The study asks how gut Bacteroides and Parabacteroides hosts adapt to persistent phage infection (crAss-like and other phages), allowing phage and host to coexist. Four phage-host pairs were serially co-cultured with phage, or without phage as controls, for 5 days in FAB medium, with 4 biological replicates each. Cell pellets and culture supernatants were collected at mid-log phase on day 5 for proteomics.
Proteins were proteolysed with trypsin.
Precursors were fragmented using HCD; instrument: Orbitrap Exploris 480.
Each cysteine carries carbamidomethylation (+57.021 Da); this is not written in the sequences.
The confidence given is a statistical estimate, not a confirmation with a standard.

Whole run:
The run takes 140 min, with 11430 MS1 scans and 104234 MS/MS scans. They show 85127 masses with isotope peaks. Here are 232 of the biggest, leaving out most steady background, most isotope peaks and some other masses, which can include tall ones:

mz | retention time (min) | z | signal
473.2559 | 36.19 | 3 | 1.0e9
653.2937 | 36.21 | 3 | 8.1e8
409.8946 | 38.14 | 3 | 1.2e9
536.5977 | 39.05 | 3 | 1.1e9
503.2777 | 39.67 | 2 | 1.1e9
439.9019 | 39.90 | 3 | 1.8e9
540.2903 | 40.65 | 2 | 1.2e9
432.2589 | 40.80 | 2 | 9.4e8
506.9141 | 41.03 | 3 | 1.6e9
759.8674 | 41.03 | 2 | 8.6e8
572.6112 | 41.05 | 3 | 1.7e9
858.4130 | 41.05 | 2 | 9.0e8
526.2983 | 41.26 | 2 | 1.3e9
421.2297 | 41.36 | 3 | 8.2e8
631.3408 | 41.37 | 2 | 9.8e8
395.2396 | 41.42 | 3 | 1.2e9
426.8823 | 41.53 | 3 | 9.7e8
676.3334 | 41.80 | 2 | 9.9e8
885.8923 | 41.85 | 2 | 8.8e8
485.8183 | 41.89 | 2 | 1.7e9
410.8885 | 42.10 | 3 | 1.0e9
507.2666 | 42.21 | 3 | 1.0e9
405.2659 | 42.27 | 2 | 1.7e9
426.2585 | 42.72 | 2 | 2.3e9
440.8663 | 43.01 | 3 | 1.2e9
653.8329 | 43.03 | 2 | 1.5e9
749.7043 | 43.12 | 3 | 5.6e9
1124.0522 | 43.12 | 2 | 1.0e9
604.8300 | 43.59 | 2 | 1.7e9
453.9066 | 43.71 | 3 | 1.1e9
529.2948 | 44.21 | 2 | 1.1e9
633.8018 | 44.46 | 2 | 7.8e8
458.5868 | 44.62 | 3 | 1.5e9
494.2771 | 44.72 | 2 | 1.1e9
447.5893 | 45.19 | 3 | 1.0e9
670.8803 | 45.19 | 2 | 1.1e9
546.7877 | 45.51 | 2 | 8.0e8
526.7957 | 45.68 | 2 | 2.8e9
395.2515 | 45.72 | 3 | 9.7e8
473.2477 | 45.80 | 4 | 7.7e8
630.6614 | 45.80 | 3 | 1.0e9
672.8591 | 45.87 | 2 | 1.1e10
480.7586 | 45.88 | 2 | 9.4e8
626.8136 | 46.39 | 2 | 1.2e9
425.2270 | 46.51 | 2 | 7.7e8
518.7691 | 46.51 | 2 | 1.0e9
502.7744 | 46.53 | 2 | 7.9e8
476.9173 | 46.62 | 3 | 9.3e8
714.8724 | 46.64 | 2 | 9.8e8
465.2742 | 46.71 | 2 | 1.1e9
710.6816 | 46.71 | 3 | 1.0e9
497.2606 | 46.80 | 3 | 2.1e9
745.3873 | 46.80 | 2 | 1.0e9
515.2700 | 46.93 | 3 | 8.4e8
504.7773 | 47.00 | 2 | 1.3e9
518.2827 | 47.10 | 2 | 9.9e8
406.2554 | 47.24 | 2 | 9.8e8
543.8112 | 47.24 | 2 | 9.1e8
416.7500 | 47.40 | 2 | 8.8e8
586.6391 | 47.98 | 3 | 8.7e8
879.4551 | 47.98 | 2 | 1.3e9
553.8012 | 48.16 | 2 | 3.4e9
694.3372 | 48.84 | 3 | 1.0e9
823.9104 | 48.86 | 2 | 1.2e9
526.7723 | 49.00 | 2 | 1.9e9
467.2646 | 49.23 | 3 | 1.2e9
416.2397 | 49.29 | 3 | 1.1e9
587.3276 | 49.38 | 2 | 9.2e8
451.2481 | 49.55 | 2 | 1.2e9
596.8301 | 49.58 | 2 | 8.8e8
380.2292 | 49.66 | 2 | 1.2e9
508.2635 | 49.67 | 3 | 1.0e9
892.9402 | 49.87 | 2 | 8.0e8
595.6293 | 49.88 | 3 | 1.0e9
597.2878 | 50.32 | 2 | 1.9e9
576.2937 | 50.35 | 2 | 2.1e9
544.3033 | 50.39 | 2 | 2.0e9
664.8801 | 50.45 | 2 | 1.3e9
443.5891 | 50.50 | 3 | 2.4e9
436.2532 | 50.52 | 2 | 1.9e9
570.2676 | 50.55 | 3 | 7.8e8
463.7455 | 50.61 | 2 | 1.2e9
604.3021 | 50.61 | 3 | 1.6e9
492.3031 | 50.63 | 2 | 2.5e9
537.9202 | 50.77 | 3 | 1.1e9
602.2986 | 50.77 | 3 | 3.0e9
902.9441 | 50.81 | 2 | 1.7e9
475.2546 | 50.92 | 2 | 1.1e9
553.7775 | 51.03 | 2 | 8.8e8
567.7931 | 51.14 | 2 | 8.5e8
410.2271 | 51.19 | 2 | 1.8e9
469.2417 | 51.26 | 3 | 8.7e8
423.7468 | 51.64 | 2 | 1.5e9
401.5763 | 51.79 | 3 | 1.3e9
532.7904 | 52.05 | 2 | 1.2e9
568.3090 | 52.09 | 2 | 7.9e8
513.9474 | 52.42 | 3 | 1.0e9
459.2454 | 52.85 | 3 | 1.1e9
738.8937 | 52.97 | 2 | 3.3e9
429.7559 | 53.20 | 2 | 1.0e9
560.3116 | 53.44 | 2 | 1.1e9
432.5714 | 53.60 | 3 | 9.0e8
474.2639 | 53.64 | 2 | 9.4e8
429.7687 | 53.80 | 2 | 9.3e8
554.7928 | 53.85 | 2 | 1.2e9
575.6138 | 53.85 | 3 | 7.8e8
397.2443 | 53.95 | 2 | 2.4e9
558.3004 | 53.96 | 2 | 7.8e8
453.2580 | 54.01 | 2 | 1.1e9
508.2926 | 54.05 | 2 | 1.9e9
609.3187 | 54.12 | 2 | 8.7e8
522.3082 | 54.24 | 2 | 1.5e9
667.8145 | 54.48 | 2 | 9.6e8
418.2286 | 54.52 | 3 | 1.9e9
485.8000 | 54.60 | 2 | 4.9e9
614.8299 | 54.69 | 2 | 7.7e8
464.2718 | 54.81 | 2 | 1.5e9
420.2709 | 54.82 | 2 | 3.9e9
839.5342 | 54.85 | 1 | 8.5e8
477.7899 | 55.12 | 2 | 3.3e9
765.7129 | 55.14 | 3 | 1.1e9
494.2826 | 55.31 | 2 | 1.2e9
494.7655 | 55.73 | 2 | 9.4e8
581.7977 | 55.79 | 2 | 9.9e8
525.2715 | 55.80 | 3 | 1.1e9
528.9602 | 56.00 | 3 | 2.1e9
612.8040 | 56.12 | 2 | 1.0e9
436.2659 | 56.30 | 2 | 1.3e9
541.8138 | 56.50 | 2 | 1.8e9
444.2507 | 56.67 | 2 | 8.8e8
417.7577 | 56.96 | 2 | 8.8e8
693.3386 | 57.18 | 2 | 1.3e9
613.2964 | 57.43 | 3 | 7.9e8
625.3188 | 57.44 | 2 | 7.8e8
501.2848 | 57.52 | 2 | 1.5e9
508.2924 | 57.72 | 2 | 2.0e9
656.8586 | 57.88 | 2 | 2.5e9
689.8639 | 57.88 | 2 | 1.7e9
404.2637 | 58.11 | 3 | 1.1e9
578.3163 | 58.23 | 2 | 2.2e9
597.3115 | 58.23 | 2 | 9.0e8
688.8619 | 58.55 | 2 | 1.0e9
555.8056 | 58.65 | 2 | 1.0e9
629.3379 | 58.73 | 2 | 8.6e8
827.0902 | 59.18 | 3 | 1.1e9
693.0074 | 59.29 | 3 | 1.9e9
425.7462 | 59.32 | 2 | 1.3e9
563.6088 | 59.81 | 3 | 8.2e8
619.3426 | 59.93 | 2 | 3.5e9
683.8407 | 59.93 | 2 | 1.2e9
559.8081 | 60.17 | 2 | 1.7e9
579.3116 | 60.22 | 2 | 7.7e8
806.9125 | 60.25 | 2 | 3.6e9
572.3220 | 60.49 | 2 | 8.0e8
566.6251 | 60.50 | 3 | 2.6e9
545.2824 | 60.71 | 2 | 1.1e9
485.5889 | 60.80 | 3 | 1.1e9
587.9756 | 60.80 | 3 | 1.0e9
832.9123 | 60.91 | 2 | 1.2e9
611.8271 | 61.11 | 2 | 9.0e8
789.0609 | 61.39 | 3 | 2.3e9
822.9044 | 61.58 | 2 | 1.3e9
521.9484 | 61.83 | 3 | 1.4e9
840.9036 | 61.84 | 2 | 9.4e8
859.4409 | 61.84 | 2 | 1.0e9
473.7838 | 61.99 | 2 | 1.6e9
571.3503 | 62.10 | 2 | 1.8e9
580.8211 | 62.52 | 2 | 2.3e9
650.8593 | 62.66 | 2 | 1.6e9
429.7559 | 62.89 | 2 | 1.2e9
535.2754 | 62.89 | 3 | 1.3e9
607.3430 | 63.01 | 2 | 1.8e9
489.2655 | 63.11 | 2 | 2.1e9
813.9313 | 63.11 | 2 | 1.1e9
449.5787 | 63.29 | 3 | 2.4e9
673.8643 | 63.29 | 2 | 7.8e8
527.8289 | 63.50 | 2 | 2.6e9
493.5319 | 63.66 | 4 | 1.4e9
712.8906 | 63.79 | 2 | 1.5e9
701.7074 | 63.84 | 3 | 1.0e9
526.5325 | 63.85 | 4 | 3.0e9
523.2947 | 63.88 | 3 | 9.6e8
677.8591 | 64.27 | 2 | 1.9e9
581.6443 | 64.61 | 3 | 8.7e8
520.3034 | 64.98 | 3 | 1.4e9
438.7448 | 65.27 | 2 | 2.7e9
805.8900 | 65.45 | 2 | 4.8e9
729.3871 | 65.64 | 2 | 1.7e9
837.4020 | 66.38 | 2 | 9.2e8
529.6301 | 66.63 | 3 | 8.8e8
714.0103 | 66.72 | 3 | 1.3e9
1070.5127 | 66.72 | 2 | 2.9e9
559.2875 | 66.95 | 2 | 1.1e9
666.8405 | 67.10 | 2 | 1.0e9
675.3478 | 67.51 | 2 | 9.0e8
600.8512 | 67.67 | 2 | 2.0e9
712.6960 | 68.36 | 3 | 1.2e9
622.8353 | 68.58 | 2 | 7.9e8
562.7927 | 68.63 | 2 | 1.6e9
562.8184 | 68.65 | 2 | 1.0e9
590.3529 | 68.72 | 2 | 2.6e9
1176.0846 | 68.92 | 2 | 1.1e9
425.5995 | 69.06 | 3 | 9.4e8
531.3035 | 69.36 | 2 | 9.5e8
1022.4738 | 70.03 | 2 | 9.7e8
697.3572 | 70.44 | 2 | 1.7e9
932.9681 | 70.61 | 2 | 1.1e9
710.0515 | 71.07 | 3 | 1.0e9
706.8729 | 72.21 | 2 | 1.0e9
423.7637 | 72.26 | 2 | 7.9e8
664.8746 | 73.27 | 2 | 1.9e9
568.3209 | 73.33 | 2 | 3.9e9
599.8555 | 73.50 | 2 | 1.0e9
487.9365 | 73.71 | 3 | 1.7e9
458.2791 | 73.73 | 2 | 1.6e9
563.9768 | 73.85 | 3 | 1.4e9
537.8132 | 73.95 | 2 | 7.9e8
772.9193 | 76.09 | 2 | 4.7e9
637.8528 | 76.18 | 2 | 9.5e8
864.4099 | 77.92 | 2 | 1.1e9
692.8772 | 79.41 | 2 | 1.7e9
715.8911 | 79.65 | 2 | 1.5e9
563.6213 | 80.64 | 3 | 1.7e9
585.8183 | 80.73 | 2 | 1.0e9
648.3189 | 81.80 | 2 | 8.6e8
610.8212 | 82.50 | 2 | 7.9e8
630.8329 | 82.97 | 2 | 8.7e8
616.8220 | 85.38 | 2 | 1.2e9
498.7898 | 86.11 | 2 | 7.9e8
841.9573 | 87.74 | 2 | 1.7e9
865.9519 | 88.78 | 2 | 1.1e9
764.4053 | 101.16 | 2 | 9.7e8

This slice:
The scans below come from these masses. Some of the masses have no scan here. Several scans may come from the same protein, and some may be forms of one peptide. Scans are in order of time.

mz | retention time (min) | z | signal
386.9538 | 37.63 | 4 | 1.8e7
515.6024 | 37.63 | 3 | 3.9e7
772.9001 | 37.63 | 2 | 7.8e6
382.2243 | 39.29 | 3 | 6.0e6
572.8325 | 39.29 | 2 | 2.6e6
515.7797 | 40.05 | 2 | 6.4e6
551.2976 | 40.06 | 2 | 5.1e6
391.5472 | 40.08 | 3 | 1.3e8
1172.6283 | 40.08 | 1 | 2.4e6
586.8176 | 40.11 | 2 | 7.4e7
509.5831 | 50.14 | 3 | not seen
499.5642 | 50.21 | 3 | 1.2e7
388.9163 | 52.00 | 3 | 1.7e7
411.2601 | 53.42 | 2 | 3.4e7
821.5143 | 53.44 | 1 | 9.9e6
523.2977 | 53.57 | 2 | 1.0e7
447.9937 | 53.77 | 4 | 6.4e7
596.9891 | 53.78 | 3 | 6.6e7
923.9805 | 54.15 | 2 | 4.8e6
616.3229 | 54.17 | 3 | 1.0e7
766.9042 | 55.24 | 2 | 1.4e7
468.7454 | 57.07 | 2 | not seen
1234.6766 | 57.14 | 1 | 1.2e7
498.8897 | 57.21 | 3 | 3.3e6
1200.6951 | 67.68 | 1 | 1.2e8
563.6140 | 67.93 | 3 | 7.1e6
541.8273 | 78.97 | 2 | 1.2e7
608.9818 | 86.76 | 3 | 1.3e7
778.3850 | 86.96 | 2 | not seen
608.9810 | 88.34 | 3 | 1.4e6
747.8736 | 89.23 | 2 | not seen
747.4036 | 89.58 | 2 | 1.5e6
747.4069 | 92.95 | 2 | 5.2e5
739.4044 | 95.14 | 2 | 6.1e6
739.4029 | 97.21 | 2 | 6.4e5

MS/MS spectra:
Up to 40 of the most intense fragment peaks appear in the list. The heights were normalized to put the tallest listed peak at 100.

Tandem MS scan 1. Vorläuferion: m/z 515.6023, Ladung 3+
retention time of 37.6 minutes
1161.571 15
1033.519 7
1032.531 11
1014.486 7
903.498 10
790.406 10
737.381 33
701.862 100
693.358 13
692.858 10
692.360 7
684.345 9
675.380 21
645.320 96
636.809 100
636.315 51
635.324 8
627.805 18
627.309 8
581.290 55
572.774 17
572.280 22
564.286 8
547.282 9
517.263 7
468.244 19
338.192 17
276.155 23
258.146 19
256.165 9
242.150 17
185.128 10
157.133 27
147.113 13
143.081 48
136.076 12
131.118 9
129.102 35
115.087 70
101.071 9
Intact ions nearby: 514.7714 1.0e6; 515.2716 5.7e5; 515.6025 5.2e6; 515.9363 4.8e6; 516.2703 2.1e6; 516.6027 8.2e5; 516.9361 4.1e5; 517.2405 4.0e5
Peak annotations: 147.113 = y1 +K; 276.155 = y2 +E; 547.282 = y4 +RD; 675.380 = y5 +K; 338.192 = y5++; 790.406 = y6 +D; 1032.531 = y8 +EL; 1161.571 = y9 +E; 581.290 = y9++; 645.320 = y10++ +Q; 701.862 = y11++ +I; 468.244 = y11+++; 737.381 = y12++ +A; 143.081 = b2 +AA; 256.165 = b3 +I; 635.324 = b11++; 129.102 = y1-H2O; 258.146 = y2-H2O; 572.280 = y9-H2O++; 572.774 = y9-NH3++; 636.315 = y10-H2O++; 636.809 = y10-NH3++; 692.858 = y11-H2O++; 115.087 = a2; 157.133 = internal-AI-CO; 185.128 = internal-AI; 242.150 = internal-IQ; 101.071 = immonium Q; 693.358 = y11-H2O++ iso1
ID: AAIQEELDKRDEK [0.99]
From: UDP-glucose 6-dehydrogenase (DWX27_06930, A0A415N9H8, Bacteroides intestinalis)

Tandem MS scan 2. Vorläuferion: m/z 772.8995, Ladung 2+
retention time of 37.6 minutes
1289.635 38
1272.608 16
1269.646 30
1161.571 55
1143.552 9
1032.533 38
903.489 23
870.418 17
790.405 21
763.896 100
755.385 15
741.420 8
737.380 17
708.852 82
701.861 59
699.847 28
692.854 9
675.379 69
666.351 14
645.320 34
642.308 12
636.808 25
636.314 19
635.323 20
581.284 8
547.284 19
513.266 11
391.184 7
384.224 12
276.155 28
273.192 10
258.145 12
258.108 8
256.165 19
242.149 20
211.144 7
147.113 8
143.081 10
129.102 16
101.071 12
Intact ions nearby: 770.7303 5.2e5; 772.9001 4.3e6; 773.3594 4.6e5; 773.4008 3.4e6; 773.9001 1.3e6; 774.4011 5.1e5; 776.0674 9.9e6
The same neutral mass as scan 1, at another charge and at about the same time. The peaks in common include that scan's y4, y5, y6, y8, y9, y10++, y11++ and y12++.
Peak annotations: 147.113 = y1 +K; 276.155 = y2 +E; 391.184 = y3 +D; 547.284 = y4 +R; 675.379 = y5 +K; 790.405 = y6 +D; 903.489 = y7 +L; 1032.533 = y8 +E; 1161.571 = y9 +E; 1289.635 = y10 +Q; 645.320 = y10++; 701.861 = y11++ +I; 737.380 = y12++ +A; 143.081 = b2 +AA; 256.165 = b3 +I; 384.224 = b4 +Q; 513.266 = b5 +E; 642.308 = b6 +E; 870.418 = b8 +LD; 1269.646 = b11 +KRD; 635.323 = b11++; 699.847 = b12++ +E; 129.102 = y1-H2O; 258.145 = y2-H2O; 1272.608 = y10-NH3; 636.314 = y10-H2O++; 636.808 = y10-NH3++; 692.854 = y11-H2O++; 763.896 = parent-H2O++; 242.149 = internal-IQ; 258.108 = internal-QE; 101.071 = immonium Q
ID: AAIQEELDKRDEK [0.99]
From: UDP-glucose 6-dehydrogenase (DWX27_06930, A0A415N9H8, Bacteroides intestinalis)

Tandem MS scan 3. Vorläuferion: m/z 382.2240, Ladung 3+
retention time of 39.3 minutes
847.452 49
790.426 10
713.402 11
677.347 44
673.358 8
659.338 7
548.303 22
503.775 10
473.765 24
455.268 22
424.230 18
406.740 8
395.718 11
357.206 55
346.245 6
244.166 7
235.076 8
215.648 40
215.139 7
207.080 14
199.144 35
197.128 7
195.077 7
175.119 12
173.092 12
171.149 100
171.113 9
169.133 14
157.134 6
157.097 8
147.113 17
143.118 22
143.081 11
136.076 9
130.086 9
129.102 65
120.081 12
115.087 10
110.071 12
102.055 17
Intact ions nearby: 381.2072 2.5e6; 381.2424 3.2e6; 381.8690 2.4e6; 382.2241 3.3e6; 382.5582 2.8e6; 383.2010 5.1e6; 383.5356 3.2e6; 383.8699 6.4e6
Peak annotations: 147.113 = y1 +K; 346.245 = y3 +KA; 548.303 = y5 +SD; 677.347 = y6 +E; 790.426 = y7 +I; 395.718 = y7++; 847.452 = y8 +G; 424.230 = y8++; 473.765 = y9++ +V; 199.144 = b2 +VV; 129.102 = y1-H2O; 130.086 = y1-NH3; 659.338 = y6-H2O; 171.149 = a2; 143.118 = internal-GI-CO; 157.097 = internal-VG; 171.113 = internal-GI; 102.055 = immonium E
ID: VVVGIESDKAK [0.99]
From: UDP-glucose 6-dehydrogenase (DWX27_06930, A0A415N9H8, Bacteroides intestinalis)

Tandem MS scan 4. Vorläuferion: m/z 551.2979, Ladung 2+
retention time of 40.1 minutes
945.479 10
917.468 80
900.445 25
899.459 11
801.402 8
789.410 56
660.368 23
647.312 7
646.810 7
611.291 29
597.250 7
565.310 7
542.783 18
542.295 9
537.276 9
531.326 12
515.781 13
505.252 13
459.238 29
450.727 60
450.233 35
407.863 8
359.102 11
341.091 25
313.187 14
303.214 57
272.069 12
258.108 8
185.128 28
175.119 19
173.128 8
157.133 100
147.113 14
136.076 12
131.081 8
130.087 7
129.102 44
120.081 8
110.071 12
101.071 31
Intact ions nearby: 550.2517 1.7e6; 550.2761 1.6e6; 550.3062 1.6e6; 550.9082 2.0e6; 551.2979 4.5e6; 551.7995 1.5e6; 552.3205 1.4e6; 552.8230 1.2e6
Peak annotations: 175.119 = y1 +R; 303.214 = y2 +K; 531.326 = y4 +LD; 660.368 = y5 +E; 789.410 = y6 +E; 917.468 = y7 +Q; 459.238 = y7++; 515.781 = y8++ +I; 185.128 = b2 +AI; 313.187 = b3 +Q; 899.459 = y7-H2O; 900.445 = y7-NH3; 450.233 = y7-H2O++; 450.727 = y7-NH3++; 157.133 = a2; 542.295 = parent-H2O++; 542.783 = parent-NH3++; 258.108 = internal-QE; 101.071 = immonium Q
ID: AIQEELDKR [0.99]
From: UDP-glucose 6-dehydrogenase (DWX27_06930, A0A415N9H8, Bacteroides intestinalis)

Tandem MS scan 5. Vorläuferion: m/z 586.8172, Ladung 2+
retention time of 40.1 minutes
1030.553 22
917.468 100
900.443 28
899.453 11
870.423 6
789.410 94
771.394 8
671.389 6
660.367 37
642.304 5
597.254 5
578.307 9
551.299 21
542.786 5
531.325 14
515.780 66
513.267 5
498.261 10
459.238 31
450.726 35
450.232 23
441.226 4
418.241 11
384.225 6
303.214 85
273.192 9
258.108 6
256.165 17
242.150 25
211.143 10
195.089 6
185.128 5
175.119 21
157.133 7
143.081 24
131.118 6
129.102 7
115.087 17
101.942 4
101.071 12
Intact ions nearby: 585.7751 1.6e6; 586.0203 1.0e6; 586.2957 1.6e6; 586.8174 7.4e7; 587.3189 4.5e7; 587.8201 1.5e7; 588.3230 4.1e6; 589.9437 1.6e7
Relative to scan 4, the neutral mass is about 71.04 Da heavier. The peaks in common include scan 4's y1, y2, y4, y5, y6, y7, y7++ and y8++. Moved by the same mass: scan 4's b2 to 256.165 (b3 here), b3 to 384.225 (b4 here).
Peak annotations: 175.119 = y1 +R; 303.214 = y2 +K; 418.241 = y3 +D; 531.325 = y4 +L; 660.367 = y5 +E; 789.410 = y6 +E; 917.468 = y7 +Q; 459.238 = y7++; 1030.553 = y8 +I; 515.780 = y8++; 551.299 = y9++ +A; 143.081 = b2 +AA; 256.165 = b3 +I; 384.225 = b4 +Q; 513.267 = b5 +E; 642.304 = b6 +E; 870.423 = b8 +LD; 771.394 = y6-H2O; 899.453 = y7-H2O; 900.443 = y7-NH3; 450.232 = y7-H2O++; 450.726 = y7-NH3++; 542.786 = y9-NH3++; 115.087 = a2; 578.307 = parent-NH3++; 157.133 = internal-AI-CO; 185.128 = internal-AI; 242.150 = internal-IQ; 258.108 = internal-QE; 101.071 = immonium Q
ID: AAIQEELDKR [0.99]
From: UDP-glucose 6-dehydrogenase (DWX27_06930, A0A415N9H8, Bacteroides intestinalis)

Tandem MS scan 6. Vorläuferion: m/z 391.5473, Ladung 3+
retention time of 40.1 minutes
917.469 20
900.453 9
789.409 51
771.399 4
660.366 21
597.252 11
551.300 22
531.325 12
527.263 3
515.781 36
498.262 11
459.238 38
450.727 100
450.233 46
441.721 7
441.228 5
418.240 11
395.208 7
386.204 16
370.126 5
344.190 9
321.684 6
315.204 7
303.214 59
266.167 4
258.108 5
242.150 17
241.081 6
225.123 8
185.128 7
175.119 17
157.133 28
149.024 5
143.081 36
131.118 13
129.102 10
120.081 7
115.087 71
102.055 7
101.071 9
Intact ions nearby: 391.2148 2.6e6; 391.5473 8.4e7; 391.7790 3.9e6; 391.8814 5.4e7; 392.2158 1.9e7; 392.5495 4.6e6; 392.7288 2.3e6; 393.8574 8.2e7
The same neutral mass as scan 5, in a different charge state and at about the same time. Shared peaks include that scan's y3, y4, y5, y6, y7, y7++, y8++ and y9++.
Peak annotations: 175.119 = y1 +R; 303.214 = y2 +K; 418.240 = y3 +D; 531.325 = y4 +L; 266.167 = y4++; 660.366 = y5 +E; 789.409 = y6 +E; 395.208 = y6++; 917.469 = y7 +Q; 459.238 = y7++; 515.781 = y8++ +I; 344.190 = y8+++; 551.300 = y9++ +A; 143.081 = b2 +AA; 321.684 = y5-H2O++; 771.399 = y6-H2O; 386.204 = y6-H2O++; 450.233 = y7-H2O++; 450.727 = y7-NH3++; 115.087 = a2; 157.133 = internal-AI-CO; 185.128 = internal-AI; 242.150 = internal-IQ; 258.108 = internal-QE; 101.071 = immonium Q; 102.055 = immonium E
ID: AAIQEELDKR [0.99]
From: UDP-glucose 6-dehydrogenase (DWX27_06930, A0A415N9H8, Bacteroides intestinalis)

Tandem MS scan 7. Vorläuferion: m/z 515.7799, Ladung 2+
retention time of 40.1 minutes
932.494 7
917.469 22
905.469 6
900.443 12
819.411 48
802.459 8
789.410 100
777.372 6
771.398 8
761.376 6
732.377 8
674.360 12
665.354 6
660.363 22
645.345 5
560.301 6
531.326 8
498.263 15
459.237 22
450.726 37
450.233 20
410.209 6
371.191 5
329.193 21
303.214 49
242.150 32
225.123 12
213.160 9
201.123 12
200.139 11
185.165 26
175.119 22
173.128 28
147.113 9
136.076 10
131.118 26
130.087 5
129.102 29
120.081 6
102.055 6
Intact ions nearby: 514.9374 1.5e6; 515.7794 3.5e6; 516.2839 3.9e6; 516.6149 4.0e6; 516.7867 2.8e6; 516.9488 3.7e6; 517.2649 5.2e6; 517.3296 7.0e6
Against scan 4, this peptide measures about 71.04 Da lighter. The two peak together, so the shorter may have broken off the longer in the ion source. Shared peaks include that scan's y1, y2, y4, y5, y6, y7 and y7++. Moved by the same mass: that scan's b3 to 242.150 (b2 here).
Peak annotations: 175.119 = y1 +R; 303.214 = y2 +K; 531.326 = y4 +LD; 660.363 = y5 +E; 789.410 = y6 +E; 917.469 = y7 +Q; 459.237 = y7++; 242.150 = b2 +IQ; 371.191 = b3 +E; 771.398 = y6-H2O; 900.443 = y7-NH3; 450.233 = y7-H2O++; 450.726 = y7-NH3++; 225.123 = b2-NH3; 102.055 = immonium E
ID: IQEELDKR [0.99]
From: UDP-glucose 6-dehydrogenase (DWX27_06930, A0A415N9H8, Bacteroides intestinalis)

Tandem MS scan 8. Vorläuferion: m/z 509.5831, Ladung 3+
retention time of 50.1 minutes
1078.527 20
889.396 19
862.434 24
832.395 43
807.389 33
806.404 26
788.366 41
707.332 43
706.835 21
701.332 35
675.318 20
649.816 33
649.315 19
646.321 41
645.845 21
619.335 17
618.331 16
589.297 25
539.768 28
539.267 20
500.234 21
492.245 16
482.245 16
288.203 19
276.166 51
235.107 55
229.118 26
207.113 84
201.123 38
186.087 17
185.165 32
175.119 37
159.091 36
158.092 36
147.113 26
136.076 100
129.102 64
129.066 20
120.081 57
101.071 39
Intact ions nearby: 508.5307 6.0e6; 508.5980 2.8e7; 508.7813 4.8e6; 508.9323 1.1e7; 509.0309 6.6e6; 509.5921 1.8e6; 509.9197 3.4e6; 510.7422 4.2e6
Peak annotations: nothing assigned
ID: unknown

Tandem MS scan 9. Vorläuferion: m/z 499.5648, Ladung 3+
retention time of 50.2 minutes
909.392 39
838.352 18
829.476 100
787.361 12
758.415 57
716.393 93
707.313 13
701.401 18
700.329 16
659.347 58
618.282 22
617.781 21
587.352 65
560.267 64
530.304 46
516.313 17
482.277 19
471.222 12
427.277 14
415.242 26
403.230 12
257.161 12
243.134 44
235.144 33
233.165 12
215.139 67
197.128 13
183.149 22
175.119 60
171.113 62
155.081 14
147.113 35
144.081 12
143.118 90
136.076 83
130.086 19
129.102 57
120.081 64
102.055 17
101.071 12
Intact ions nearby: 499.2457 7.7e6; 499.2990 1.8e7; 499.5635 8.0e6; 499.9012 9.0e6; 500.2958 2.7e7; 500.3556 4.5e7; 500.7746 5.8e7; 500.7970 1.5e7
Peak annotations: 175.119 = y1 +R; 707.313 = y5; 838.352 = y6 +M; 909.392 = y7 +A; 560.267 = y9++ +PI; 617.781 = y10++ +D; 659.347 = b6; 235.144 = a2; 102.055 = immonium E; 136.076 = immonium Y; 618.282 = y10++ iso1
ID: VYDPIAMKECDR [0.75]; or VYDPIAMDECKR [0.10]
The fragments do not clearly separate these candidates.

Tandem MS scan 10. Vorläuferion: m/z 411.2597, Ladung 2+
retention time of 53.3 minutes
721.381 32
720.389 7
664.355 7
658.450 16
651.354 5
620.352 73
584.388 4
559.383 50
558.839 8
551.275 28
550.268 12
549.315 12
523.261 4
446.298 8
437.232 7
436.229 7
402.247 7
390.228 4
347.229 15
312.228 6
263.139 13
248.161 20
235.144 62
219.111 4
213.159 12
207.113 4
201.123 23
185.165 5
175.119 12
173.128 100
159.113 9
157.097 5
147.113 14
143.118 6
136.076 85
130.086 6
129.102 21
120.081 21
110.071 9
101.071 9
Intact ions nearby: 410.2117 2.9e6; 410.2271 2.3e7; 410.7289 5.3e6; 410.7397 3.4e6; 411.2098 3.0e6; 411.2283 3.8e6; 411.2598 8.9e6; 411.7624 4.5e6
Peak annotations: 147.113 = y1 +K; 248.161 = y2 +T; 347.229 = y3 +V; 446.298 = y4 +V; 559.383 = y5 +L; 658.450 = y6 +V; 263.139 = b2 +YV; 129.102 = y1-H2O; 130.086 = y1-NH3; 235.144 = a2; 312.228 = internal-VLV; 136.076 = immonium Y
ID: YVLVVTK [0.99]
From: UDP-glucose 6-dehydrogenase (DWX27_06930, A0A415N9H8, Bacteroides intestinalis)

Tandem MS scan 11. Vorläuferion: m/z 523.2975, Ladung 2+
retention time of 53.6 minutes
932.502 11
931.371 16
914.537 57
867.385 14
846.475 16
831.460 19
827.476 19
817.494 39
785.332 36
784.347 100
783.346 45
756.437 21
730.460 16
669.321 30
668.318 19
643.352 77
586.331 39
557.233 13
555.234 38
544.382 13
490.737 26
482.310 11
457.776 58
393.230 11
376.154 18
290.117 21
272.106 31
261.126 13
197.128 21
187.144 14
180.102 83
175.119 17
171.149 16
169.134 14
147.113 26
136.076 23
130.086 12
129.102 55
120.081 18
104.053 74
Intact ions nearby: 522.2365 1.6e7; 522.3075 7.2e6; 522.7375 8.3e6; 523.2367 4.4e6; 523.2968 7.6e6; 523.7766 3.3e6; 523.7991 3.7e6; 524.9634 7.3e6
Peak annotations: 147.113 = y1 +K; 544.382 = y5; 730.460 = y6 +W; 817.494 = y7 +S; 914.537 = y8 +P; 457.776 = y8++; 129.102 = y1-H2O; 130.086 = y1-NH3; 104.053 = immonium M
ID: MPSWGVLKK [0.75]; or MPSWGVIKK [0.25]
Leucine and isoleucine cannot be told apart here.
From: UDP-glucose 6-dehydrogenase (DWX27_06930, A0A415N9H8, Bacteroides intestinalis)
Probable co-eluting peptide: LM(ox)DIGCYR [z=2] - 175.119 = y1; 261.126 = b2; 376.154 = b3; 555.234 = y4; 668.318 = y5; 783.346 = y6

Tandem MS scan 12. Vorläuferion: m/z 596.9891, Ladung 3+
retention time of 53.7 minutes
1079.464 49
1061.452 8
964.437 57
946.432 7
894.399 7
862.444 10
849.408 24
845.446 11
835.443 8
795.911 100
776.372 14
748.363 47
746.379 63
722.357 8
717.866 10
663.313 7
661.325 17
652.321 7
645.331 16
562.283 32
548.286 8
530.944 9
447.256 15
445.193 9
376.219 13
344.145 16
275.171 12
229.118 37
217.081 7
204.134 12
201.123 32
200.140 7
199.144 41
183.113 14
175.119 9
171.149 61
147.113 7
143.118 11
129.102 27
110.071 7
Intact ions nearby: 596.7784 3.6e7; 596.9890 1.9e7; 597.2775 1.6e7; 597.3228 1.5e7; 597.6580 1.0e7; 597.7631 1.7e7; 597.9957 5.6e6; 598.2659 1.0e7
Compared with scan 3, the neutral mass is about 644.30 Da heavier. Recurring here: scan 3's b2. Moved by the same mass, divided by the ion's charge: that scan's y7++ to 717.866 (y12++ here), y8++ to 746.379 (y13++ here), y9++ to 795.911 (y14++ here).
Peak annotations: 175.119 = y1 +R; 548.286 = y4 +IME; 663.313 = y5 +D; 862.444 = y7 +AK; 661.325 = y11++; 717.866 = y12++ +I; 746.379 = y13++ +G; 795.911 = y14++ +V; 530.944 = y14+++; 845.446 = y15++ +V; 199.144 = b2 +VV; 652.321 = y11-H2O++; 171.149 = a2; 200.140 = internal-KA; 217.081 = internal-ES
ID: VVVGIESDKAKDIMER [0.99]
From: UDP-glucose 6-dehydrogenase (DWX27_06930, A0A415N9H8, Bacteroides intestinalis)
Probable co-eluting peptide: LDDTWDATAGK [z=2] - 147.113 = y1; 204.134 = y2; 229.118 = b2; 275.171 = y3; 344.145 = b3; 376.219 = y4; 445.193 = b4; 447.256 = y5; 562.283 = y6; 748.363 = y7; 849.408 = y8; 964.437 = y9; 1079.464 = y10

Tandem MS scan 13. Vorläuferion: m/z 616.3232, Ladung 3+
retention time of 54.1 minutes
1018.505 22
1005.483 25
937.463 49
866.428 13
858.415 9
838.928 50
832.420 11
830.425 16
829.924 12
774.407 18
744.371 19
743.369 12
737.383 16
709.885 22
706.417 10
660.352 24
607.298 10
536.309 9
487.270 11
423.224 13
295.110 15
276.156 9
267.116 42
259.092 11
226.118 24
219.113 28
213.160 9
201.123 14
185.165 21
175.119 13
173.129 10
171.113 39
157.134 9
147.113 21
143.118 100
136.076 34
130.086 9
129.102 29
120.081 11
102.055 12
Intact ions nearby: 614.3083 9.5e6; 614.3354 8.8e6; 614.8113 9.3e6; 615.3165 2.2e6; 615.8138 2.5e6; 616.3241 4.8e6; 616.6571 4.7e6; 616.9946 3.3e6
Peak annotations: 147.113 = y1 +K; 276.156 = y2 +E; 423.224 = y3 +F; 536.309 = y4 +L; 706.417 = y6 +GI; 660.352 = y11++; 709.885 = y12++ +V; 774.407 = y13++ +E; 838.928 = y14++ +E; 171.113 = b2 +AV; 129.102 = y1-H2O; 130.086 = y1-NH3; 829.924 = y14-H2O++; 143.118 = a2; 259.092 = internal-EE; 102.055 = immonium E; 120.081 = immonium F; 830.425 = y14-H2O++ iso1
ID: AVEEVNENQKGILFEK [0.99]
From: UDP-glucose 6-dehydrogenase (DWX27_06930, A0A415N9H8, Bacteroides intestinalis)

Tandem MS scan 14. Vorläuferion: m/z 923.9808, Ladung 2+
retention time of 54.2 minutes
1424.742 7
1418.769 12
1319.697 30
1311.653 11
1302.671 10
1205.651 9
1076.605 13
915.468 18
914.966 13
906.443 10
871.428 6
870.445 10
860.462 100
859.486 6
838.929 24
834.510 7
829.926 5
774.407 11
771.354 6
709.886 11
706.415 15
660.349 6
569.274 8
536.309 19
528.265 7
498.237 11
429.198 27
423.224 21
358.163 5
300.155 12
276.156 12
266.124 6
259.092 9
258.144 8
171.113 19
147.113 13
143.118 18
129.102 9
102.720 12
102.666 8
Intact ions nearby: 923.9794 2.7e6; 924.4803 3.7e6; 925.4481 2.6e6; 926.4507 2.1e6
Same neutral mass as scan 13, in a different charge state and at about the same time. The peaks in common include scan 13's y2, y3, y4, y6, y11++, y12++, y13++ and y14++.
Peak annotations: 147.113 = y1 +K; 276.156 = y2 +E; 423.224 = y3 +F; 536.309 = y4 +L; 706.415 = y6 +GI; 834.510 = y7 +K; 1076.605 = y9 +NQ; 1205.651 = y10 +E; 1319.697 = y11 +N; 660.349 = y11++; 1418.769 = y12 +V; 709.886 = y12++; 774.407 = y13++ +E; 838.929 = y14++ +E; 171.113 = b2 +AV; 300.155 = b3 +E; 429.198 = b4 +E; 528.265 = b5 +V; 771.354 = b7 +NE; 1311.653 = b12; 1424.742 = b13 +L; 129.102 = y1-H2O; 258.144 = y2-H2O; 1302.671 = y11-NH3; 829.926 = y14-H2O++; 143.118 = a2; 914.966 = parent-H2O++; 915.468 = parent-NH3++; 259.092 = internal-EE; 358.163 = internal-VEE
ID: AVEEVNENQKGILFEK [0.99]
From: UDP-glucose 6-dehydrogenase (DWX27_06930, A0A415N9H8, Bacteroides intestinalis)

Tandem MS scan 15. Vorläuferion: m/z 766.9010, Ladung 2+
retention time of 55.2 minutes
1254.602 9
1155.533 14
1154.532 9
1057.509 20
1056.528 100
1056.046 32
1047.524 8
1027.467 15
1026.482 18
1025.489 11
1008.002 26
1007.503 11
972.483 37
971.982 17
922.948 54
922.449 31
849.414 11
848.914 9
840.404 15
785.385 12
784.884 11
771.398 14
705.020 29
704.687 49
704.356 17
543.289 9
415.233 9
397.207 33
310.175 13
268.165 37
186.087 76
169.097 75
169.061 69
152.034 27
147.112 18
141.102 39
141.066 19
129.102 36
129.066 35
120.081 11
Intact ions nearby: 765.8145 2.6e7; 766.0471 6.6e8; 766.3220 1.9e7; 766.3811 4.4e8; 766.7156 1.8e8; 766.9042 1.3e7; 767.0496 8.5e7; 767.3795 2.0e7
Peak annotations: nothing assigned
ID: not identified

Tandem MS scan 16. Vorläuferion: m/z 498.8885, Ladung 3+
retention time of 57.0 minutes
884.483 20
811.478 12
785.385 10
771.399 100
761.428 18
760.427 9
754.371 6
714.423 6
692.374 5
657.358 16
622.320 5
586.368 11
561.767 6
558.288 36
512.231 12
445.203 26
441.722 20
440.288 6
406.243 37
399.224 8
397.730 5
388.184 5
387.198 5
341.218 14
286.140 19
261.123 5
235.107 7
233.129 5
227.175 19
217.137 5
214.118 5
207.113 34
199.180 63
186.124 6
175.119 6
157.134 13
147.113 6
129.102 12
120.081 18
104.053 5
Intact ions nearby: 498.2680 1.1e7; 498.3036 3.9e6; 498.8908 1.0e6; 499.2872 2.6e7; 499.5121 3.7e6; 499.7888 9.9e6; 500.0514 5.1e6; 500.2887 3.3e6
Peak annotations: 175.119 = y1 +R; 387.198 = y3 +PD; 512.231 = y8++; 561.767 = y9++ +V; 104.053 = immonium M; 120.081 = immonium F
ID: EGDAVDDFMKPDR [0.90]
From: UDP-glucose 6-dehydrogenase (DWX27_06930, A0A415N9H8, Bacteroides intestinalis)

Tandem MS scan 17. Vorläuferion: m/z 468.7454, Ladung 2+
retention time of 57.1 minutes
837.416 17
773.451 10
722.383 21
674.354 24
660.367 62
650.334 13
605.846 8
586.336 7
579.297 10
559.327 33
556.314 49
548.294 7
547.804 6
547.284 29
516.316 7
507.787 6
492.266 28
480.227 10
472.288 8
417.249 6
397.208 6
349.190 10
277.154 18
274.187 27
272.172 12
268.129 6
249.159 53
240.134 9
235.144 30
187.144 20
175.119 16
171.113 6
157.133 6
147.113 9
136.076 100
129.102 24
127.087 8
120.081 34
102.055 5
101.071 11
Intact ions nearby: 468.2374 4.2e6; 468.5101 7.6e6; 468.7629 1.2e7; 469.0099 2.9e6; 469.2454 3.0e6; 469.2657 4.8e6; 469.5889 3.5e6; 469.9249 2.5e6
Peak annotations: 147.113 = y1 +K; 349.190 = y3 +AM; 559.327 = y5 +PI; 674.354 = y6 +D; 837.416 = y7 +Y; 129.102 = y1-H2O; 235.144 = a2; 397.208 = internal-DPIA; 136.076 = immonium Y
ID: VYDPIAMK [0.90]
From: UDP-glucose 6-dehydrogenase (DWX27_06930, A0A415N9H8, Bacteroides intestinalis)

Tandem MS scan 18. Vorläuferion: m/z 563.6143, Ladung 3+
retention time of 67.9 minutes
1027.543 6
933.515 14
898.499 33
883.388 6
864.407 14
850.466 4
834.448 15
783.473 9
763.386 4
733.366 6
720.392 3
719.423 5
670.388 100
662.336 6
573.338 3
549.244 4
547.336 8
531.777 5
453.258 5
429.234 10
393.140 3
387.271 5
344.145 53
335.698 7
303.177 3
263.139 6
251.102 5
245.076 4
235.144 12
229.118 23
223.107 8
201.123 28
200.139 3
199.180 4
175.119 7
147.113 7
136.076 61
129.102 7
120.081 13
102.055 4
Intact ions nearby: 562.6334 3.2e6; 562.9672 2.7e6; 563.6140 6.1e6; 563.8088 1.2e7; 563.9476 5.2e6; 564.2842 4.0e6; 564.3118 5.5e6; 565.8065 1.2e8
Peak annotations: 175.119 = y1 +R; 547.336 = y4 +PFK; 719.423 = y6 +AT; 834.448 = y7 +D; 933.515 = y8 +V; 763.386 = y13++; 251.102 = b2 +YS; 223.107 = a2; 393.140 = internal-DYN; 120.081 = immonium F; 136.076 = immonium Y
ID: YSDYNIVDATPFKR [0.99]
From: alpha-L-fucosidase (EAJ06_07865, A0A3E4KPY9, Bacteroides intestinalis)

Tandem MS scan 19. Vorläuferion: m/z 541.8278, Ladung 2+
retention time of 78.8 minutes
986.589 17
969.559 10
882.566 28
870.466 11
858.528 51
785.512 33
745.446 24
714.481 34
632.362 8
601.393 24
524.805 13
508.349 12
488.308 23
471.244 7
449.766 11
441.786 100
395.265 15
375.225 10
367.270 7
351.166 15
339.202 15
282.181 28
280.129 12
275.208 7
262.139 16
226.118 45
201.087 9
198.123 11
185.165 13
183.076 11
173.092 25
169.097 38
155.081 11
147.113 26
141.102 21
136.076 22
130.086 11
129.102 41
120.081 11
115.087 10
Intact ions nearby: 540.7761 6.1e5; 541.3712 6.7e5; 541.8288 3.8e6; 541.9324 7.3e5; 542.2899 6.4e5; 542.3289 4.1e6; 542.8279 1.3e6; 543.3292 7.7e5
Peak annotations: 147.113 = y1 +K; 262.139 = y2 +D; 375.225 = y3 +I; 488.308 = y4 +L; 601.393 = y5 +I; 714.481 = y6 +L; 785.512 = y7 +A; 882.566 = y8 +P; 441.786 = y8++; 201.087 = b2 +EA; 129.102 = y1-H2O; 130.086 = y1-NH3; 183.076 = b2-H2O; 280.129 = b3-H2O; 351.166 = b4-H2O; 173.092 = a2; 141.102 = internal-AP-CO; 169.097 = internal-AP; 282.181 = internal-PAL; 395.265 = internal-PALI; 508.349 = internal-PALIL
ID: EAPALILIDK [0.99]
From: UDP-glucose 6-dehydrogenase (DWX27_06930, A0A415N9H8, Bacteroides intestinalis)

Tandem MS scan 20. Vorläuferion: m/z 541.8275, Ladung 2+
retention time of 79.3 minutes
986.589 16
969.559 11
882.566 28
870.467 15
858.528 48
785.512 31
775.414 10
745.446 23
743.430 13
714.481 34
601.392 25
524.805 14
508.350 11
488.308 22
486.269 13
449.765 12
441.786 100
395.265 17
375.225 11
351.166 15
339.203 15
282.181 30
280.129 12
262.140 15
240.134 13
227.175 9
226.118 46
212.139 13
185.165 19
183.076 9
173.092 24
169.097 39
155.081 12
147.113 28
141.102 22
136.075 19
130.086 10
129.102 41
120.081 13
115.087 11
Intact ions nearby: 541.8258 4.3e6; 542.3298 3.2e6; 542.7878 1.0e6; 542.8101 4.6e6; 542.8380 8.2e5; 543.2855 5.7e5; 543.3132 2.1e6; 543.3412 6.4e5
The same precursor as scan 19 and at about the same time. The peaks in common include scan 19's y2, y3, y4, y5, y6, y7, y8 and y8++.
Peak annotations: 147.113 = y1 +K; 262.140 = y2 +D; 375.225 = y3 +I; 488.308 = y4 +L; 601.392 = y5 +I; 714.481 = y6 +L; 785.512 = y7 +A; 882.566 = y8 +P; 441.786 = y8++; 129.102 = y1-H2O; 130.086 = y1-NH3; 183.076 = b2-H2O; 280.129 = b3-H2O; 351.166 = b4-H2O; 173.092 = a2; 141.102 = internal-AP-CO; 169.097 = internal-AP; 227.175 = internal-LI; 240.134 = internal-APA; 282.181 = internal-PAL; 395.265 = internal-PALI; 508.350 = internal-PALIL
ID: EAPALILIDK [0.99]
From: UDP-glucose 6-dehydrogenase (DWX27_06930, A0A415N9H8, Bacteroides intestinalis)

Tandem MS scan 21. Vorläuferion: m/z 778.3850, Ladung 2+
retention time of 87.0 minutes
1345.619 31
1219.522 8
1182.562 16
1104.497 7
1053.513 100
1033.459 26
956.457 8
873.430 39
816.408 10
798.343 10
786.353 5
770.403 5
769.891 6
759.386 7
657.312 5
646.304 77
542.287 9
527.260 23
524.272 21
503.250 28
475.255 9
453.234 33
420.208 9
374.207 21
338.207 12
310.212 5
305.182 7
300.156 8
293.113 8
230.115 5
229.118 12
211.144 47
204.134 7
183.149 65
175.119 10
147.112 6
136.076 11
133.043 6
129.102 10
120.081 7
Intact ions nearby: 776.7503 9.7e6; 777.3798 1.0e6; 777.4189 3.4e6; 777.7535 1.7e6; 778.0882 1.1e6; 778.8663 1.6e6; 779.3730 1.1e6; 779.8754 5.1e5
Peak annotations: 175.119 = y1 +R; 542.287 = y4 +MVH; 786.353 = y6 +ED; 956.457 = y8 +GL; 1053.513 = y9 +P; 527.260 = y9++; 1182.562 = y10 +E; 1345.619 = y11 +Y; 211.144 = b2 +PI; 374.207 = b3 +Y; 503.250 = b4 +E; 770.403 = b7 +PGL; 524.272 = y4-H2O; 183.149 = a2; 475.255 = a4; 293.113 = internal-YE; 300.156 = internal-GLE; 136.076 = immonium Y
ID: PIYEPGLEDMVHR [0.99]
From: UDP-glucose 6-dehydrogenase (DWX27_06930, A0A415N9H8, Bacteroides intestinalis)

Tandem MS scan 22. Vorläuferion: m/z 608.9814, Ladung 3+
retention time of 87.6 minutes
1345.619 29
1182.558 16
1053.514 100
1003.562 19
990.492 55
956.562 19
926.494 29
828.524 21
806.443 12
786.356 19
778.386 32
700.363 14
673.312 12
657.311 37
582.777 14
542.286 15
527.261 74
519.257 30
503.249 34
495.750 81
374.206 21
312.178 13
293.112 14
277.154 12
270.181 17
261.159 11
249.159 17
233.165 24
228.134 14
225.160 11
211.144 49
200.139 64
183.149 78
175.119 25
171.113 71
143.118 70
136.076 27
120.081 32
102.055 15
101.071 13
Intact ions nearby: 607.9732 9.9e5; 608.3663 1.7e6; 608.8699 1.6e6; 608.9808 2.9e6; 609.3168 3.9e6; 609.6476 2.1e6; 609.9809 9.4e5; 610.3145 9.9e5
Compared with scan 21, this peptide measures about 269.17 Da heavier. The peaks in common include that scan's y1, y4, y6, y9, y9++, y10 and y11.
Peak annotations: 175.119 = y1 +R; 312.178 = y2 +H; 542.286 = y4 +MV; 657.311 = y5 +D; 786.356 = y6 +E; 1053.514 = y9 +PGL; 527.261 = y9++; 1182.558 = y10 +E; 1345.619 = y11 +Y; 673.312 = y11++; 778.386 = y13++ +PI; 519.257 = y13+++; 171.113 = b2 +GI; 270.181 = b3 +V; 926.494 = b9; 582.777 = y10-H2O++; 143.118 = a2; 183.149 = internal-PI-CO; 211.144 = internal-PI; 249.159 = internal-IY-CO; 277.154 = internal-IY; 293.112 = internal-YE; 374.206 = internal-PIY; 503.249 = internal-PIYE; 102.055 = immonium E; 136.076 = immonium Y
ID: GIVPIYEPGLEDMVHR [0.85]; or GVIPIYEPGLEDMVHR [0.15]
The fragments do not clearly separate these candidates.
From: UDP-glucose 6-dehydrogenase (DWX27_06930, A0A415N9H8, Bacteroides intestinalis)

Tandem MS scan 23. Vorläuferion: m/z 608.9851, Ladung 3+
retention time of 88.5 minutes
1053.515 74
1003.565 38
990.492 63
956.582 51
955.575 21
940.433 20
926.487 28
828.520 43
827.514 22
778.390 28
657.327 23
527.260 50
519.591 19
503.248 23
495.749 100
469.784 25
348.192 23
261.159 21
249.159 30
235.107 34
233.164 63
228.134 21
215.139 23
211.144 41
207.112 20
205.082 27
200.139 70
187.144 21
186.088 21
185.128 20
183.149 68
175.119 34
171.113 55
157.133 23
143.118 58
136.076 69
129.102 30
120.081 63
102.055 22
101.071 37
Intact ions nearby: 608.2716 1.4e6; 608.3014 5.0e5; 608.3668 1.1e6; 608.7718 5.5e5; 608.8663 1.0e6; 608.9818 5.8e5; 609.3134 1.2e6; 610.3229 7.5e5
The same precursor as scan 22. Recurring here: that scan's b2, y1, y9 and y9++.
Peak annotations: 175.119 = y1 +R; 1053.515 = y9; 527.260 = y9++; 171.113 = b2 +GI; 143.118 = a2; 503.248 = internal-PIYE; 657.327 = internal-PIYEPG; 102.055 = immonium E; 136.076 = immonium Y
ID: GIVPIYEPGLEDMVHR [0.70]; or GVIPIYEPGLEDMVHR [0.20]
The fragments do not clearly separate these candidates.
From: UDP-glucose 6-dehydrogenase (DWX27_06930, A0A415N9H8, Bacteroides intestinalis), if the peptide is right

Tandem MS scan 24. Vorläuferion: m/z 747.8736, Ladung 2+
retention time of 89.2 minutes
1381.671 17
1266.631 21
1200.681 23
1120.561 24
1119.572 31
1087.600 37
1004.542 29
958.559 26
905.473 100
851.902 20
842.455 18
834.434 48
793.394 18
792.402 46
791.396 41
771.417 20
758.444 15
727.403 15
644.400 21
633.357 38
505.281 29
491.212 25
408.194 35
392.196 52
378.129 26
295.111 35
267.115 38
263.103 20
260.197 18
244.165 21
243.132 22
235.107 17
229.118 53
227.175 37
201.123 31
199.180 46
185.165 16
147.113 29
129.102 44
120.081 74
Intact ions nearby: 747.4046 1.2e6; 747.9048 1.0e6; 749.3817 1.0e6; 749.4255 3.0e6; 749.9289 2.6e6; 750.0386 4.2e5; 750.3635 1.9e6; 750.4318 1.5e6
Peak annotations: 147.113 = y1 +K; 260.197 = y2 +L; 633.357 = y5 +PEF; 834.434 = y7 +SN; 905.473 = y8 +A; 1004.542 = y9 +V; 1119.572 = y10 +D; 1266.631 = y11 +F; 1381.671 = y12 +D; 229.118 = b2 +ID; 491.212 = b4 +FD; 129.102 = y1-H2O; 201.123 = a2; 235.107 = internal-DF-CO; 263.103 = internal-DF; 378.129 = internal-DFD; 120.081 = immonium F
ID: IDFDVASNPEFLK [0.90]
From: UDP-glucose 6-dehydrogenase (DWX27_06930, A0A415N9H8, Bacteroides intestinalis)
Probable co-eluting peptide: M(ox)FLESINPSLISK [z=2] - 295.111 = b2; 408.194 = b3; 644.400 = y6; 758.444 = y7; 958.559 = y9; 1087.600 = y10; 1200.681 = y11

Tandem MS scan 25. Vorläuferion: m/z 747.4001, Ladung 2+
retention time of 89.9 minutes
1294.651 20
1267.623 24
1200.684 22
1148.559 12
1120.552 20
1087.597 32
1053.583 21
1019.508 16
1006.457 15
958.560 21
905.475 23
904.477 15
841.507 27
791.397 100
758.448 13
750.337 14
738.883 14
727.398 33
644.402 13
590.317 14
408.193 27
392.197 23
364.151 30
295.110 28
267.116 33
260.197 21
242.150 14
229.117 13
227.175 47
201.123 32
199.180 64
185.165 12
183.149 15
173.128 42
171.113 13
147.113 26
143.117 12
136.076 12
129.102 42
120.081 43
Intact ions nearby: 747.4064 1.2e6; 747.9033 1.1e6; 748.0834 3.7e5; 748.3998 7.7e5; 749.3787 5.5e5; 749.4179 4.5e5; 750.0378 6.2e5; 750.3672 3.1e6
Peak annotations: 147.113 = y1 +K; 260.197 = y2 +I; 791.397 = y7; 904.477 = y8 +I; 1019.508 = y9 +D; 1120.552 = y10 +T; 1267.623 = y11 +F; 227.175 = b2 +LI; 590.317 = b5 +FTD; 129.102 = y1-H2O; 727.398 = y7-CH4SO; 199.180 = a2; 738.883 = parent-NH3++; 364.151 = internal-FTD; 120.081 = immonium F
ID: LIFTDIPSAEM(ox)IK [0.95]
From: UDP-glucose 6-dehydrogenase (DWX27_06930, A0A415N9H8, Bacteroides intestinalis)

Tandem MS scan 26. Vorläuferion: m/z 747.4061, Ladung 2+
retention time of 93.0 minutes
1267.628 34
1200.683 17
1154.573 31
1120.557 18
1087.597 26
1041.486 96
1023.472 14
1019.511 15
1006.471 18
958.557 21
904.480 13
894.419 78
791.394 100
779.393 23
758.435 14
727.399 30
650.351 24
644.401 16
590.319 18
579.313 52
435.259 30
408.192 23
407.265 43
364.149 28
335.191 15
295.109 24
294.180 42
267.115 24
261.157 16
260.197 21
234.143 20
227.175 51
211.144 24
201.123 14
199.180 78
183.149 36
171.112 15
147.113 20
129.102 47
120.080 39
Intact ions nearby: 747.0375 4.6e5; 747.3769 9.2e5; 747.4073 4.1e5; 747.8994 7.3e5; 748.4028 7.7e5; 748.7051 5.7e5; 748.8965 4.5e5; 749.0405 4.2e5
Same precursor as scan 25, but 3 min later. Shared peaks include that scan's b5, y1, y2, y7, y8, y9, y10 and y11.
Peak annotations: 147.113 = y1 +K; 260.197 = y2 +I; 791.394 = y7; 904.480 = y8 +I; 1019.511 = y9 +D; 1120.557 = y10 +T; 1267.628 = y11 +F; 227.175 = b2 +LI; 590.319 = b5 +FTD; 129.102 = y1-H2O; 727.399 = y7-CH4SO; 199.180 = a2; 364.149 = internal-FTD; 120.080 = immonium F
ID: LIFTDIPSAEM(ox)IK [0.85]
From: UDP-glucose 6-dehydrogenase (DWX27_06930, A0A415N9H8, Bacteroides intestinalis)
Probable co-eluting peptide: EPLLFDEAPFTSK [z=2] - 234.143 = y2; 335.191 = y3; 579.313 = y5; 650.351 = y6; 779.393 = y7; 894.419 = y8; 1041.486 = y9; 1154.573 = y10

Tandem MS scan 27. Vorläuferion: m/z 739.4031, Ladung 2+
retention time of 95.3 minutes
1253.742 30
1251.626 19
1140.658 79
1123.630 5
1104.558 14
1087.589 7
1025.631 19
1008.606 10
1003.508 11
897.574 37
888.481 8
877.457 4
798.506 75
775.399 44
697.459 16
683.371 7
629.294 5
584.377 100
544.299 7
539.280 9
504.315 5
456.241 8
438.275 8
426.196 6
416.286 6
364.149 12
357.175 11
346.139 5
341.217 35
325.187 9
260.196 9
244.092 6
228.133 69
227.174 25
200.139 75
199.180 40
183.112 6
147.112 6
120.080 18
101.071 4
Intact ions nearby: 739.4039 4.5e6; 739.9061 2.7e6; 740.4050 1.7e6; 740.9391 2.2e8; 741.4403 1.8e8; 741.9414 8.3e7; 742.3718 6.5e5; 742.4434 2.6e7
Against scan 25, this peptide measures about 15.99 Da lighter. Recurring here: scan 25's b2, y1 and y2. Shifted by that mass: that scan's y7 to 775.399, y8 to 888.481, y9 to 1003.508, y10 to 1104.558, y11 to 1251.626.
Peak annotations: 147.112 = y1 +K; 260.196 = y2 +I; 775.399 = y7; 888.481 = y8 +I; 1003.508 = y9 +D; 1104.558 = y10 +T; 1251.626 = y11 +F; 227.174 = b2 +LI; 199.180 = a2; 346.139 = internal-FTD-H2O; 364.149 = internal-FTD; 629.294 = internal-PSAEMI; 120.080 = immonium F
ID: LIFTDIPSAEMIK [0.95]
From: UDP-glucose 6-dehydrogenase (DWX27_06930, A0A415N9H8, Bacteroides intestinalis)

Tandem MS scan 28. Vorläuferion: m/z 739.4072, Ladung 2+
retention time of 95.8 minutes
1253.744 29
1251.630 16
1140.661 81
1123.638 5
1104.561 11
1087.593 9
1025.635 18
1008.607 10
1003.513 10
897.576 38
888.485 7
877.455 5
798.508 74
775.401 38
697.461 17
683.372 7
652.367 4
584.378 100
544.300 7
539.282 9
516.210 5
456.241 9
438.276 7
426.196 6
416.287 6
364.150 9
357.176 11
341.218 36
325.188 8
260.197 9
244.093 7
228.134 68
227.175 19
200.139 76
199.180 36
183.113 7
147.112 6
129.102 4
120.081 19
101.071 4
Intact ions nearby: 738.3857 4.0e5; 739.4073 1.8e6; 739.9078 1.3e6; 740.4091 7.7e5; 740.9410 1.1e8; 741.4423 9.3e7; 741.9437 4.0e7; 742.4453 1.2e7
Same precursor as scan 27 and at about the same time. Recurring here: scan 27's b2, y1, y2, y7, y8, y9, y10 and y11.
Peak annotations: 147.112 = y1 +K; 260.197 = y2 +I; 775.401 = y7; 888.485 = y8 +I; 1003.513 = y9 +D; 1104.561 = y10 +T; 1251.630 = y11 +F; 227.175 = b2 +LI; 129.102 = y1-H2O; 199.180 = a2; 364.150 = internal-FTD; 516.210 = internal-PSAEM; 120.081 = immonium F
ID: LIFTDIPSAEMIK [0.85]
From: UDP-glucose 6-dehydrogenase (DWX27_06930, A0A415N9H8, Bacteroides intestinalis)

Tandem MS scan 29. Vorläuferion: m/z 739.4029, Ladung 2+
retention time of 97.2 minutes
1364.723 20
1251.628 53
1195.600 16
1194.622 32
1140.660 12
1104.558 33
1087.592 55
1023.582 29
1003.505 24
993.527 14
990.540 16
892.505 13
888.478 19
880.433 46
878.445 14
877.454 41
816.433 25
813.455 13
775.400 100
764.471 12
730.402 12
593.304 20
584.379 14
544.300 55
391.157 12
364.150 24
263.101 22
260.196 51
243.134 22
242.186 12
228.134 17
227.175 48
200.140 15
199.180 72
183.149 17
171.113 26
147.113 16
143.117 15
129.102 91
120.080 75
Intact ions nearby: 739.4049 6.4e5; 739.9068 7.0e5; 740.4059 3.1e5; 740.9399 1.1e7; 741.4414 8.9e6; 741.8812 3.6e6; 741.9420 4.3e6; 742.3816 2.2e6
Same precursor as scan 27, but 2 min later. The peaks in common include scan 27's b2, y1, y2, y7, y8, y9, y10 and y11.
Peak annotations: 147.113 = y1 +K; 260.196 = y2 +I; 775.400 = y7; 888.478 = y8 +I; 1003.505 = y9 +D; 1104.558 = y10 +T; 1251.628 = y11 +F; 1364.723 = y12 +I; 227.175 = b2 +LI; 129.102 = y1-H2O; 242.186 = y2-H2O; 199.180 = a2; 730.402 = parent-H2O++; 364.150 = internal-FTD; 120.080 = immonium F
ID: LIFTDIPSAEMIK [0.85]; or ILFTDIPSAEMIK [0.10]
Leucine and isoleucine cannot be told apart here.
From: UDP-glucose 6-dehydrogenase (DWX27_06930, A0A415N9H8, Bacteroides intestinalis)

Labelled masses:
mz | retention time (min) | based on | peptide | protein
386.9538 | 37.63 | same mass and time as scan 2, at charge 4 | AAIQEELDKRDEK | UDP-glucose 6-dehydrogenase (A0A415N9H8)
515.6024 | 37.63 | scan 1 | AAIQEELDKRDEK | UDP-glucose 6-dehydrogenase (A0A415N9H8)
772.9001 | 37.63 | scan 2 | AAIQEELDKRDEK | UDP-glucose 6-dehydrogenase (A0A415N9H8)
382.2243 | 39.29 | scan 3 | VVVGIESDKAK | UDP-glucose 6-dehydrogenase (A0A415N9H8)
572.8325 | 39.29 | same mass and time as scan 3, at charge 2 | VVVGIESDKAK | UDP-glucose 6-dehydrogenase (A0A415N9H8)
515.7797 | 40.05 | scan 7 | IQEELDKR | UDP-glucose 6-dehydrogenase (A0A415N9H8)
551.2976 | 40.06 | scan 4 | AIQEELDKR | UDP-glucose 6-dehydrogenase (A0A415N9H8)
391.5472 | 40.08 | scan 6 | AAIQEELDKR | UDP-glucose 6-dehydrogenase (A0A415N9H8)
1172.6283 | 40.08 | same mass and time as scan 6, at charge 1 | AAIQEELDKR | UDP-glucose 6-dehydrogenase (A0A415N9H8)
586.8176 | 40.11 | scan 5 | AAIQEELDKR | UDP-glucose 6-dehydrogenase (A0A415N9H8)
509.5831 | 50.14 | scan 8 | unknown | -
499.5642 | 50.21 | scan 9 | VYDPIAMKECDR (uncertain) | -
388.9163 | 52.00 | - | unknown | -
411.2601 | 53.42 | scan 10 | YVLVVTK | UDP-glucose 6-dehydrogenase (A0A415N9H8)
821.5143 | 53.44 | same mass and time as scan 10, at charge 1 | YVLVVTK | UDP-glucose 6-dehydrogenase (A0A415N9H8)
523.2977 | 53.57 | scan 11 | MPSWGVLKK (I or L uncertain) | UDP-glucose 6-dehydrogenase (A0A415N9H8)
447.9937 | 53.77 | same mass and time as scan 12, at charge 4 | VVVGIESDKAKDIMER | UDP-glucose 6-dehydrogenase (A0A415N9H8)
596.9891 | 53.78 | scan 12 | VVVGIESDKAKDIMER | UDP-glucose 6-dehydrogenase (A0A415N9H8)
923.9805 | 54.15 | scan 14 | AVEEVNENQKGILFEK | UDP-glucose 6-dehydrogenase (A0A415N9H8)
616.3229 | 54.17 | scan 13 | AVEEVNENQKGILFEK | UDP-glucose 6-dehydrogenase (A0A415N9H8)
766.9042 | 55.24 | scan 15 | unknown | -
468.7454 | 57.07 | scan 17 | VYDPIAMK | UDP-glucose 6-dehydrogenase (A0A415N9H8)
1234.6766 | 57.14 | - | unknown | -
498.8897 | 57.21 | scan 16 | EGDAVDDFMKPDR | UDP-glucose 6-dehydrogenase (A0A415N9H8)
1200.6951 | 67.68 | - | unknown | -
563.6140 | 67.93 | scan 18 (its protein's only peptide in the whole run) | YSDYNIVDATPFKR | alpha-L-fucosidase (A0A3E4KPY9) (rests on one peptide)
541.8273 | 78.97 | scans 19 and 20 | EAPALILIDK | UDP-glucose 6-dehydrogenase (A0A415N9H8)
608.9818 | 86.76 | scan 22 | GIVPIYEPGLEDMVHR | UDP-glucose 6-dehydrogenase (A0A415N9H8)
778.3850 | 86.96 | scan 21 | PIYEPGLEDMVHR | UDP-glucose 6-dehydrogenase (A0A415N9H8)
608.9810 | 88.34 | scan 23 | GIVPIYEPGLEDMVHR (uncertain) | UDP-glucose 6-dehydrogenase (A0A415N9H8), if the peptide is right
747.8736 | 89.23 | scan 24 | IDFDVASNPEFLK | UDP-glucose 6-dehydrogenase (A0A415N9H8)
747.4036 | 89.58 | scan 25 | LIFTDIPSAEM(ox)IK | UDP-glucose 6-dehydrogenase (A0A415N9H8)
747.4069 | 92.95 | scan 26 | LIFTDIPSAEM(ox)IK | UDP-glucose 6-dehydrogenase (A0A415N9H8)
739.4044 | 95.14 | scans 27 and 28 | LIFTDIPSAEMIK | UDP-glucose 6-dehydrogenase (A0A415N9H8)
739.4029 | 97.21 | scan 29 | LIFTDIPSAEMIK | UDP-glucose 6-dehydrogenase (A0A415N9H8)

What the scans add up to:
- Scans 1, 2, 3, 4, 5, 6, 7, 10, 11, 12, 13, 14, 16, 17, 19, 20, 21, 22, 24, 25, 26, 27, 28 and 29: 16 peptides of UDP-glucose 6-dehydrogenase (DWX27_06930, A0A415N9H8, Bacteroides intestinalis). These scans cover residues 42-57, 113-119, 132-186, 198-210, 290-305, 335-344, 354-361 and 398-406 of its 438 residues. Scan 23 may belong here too.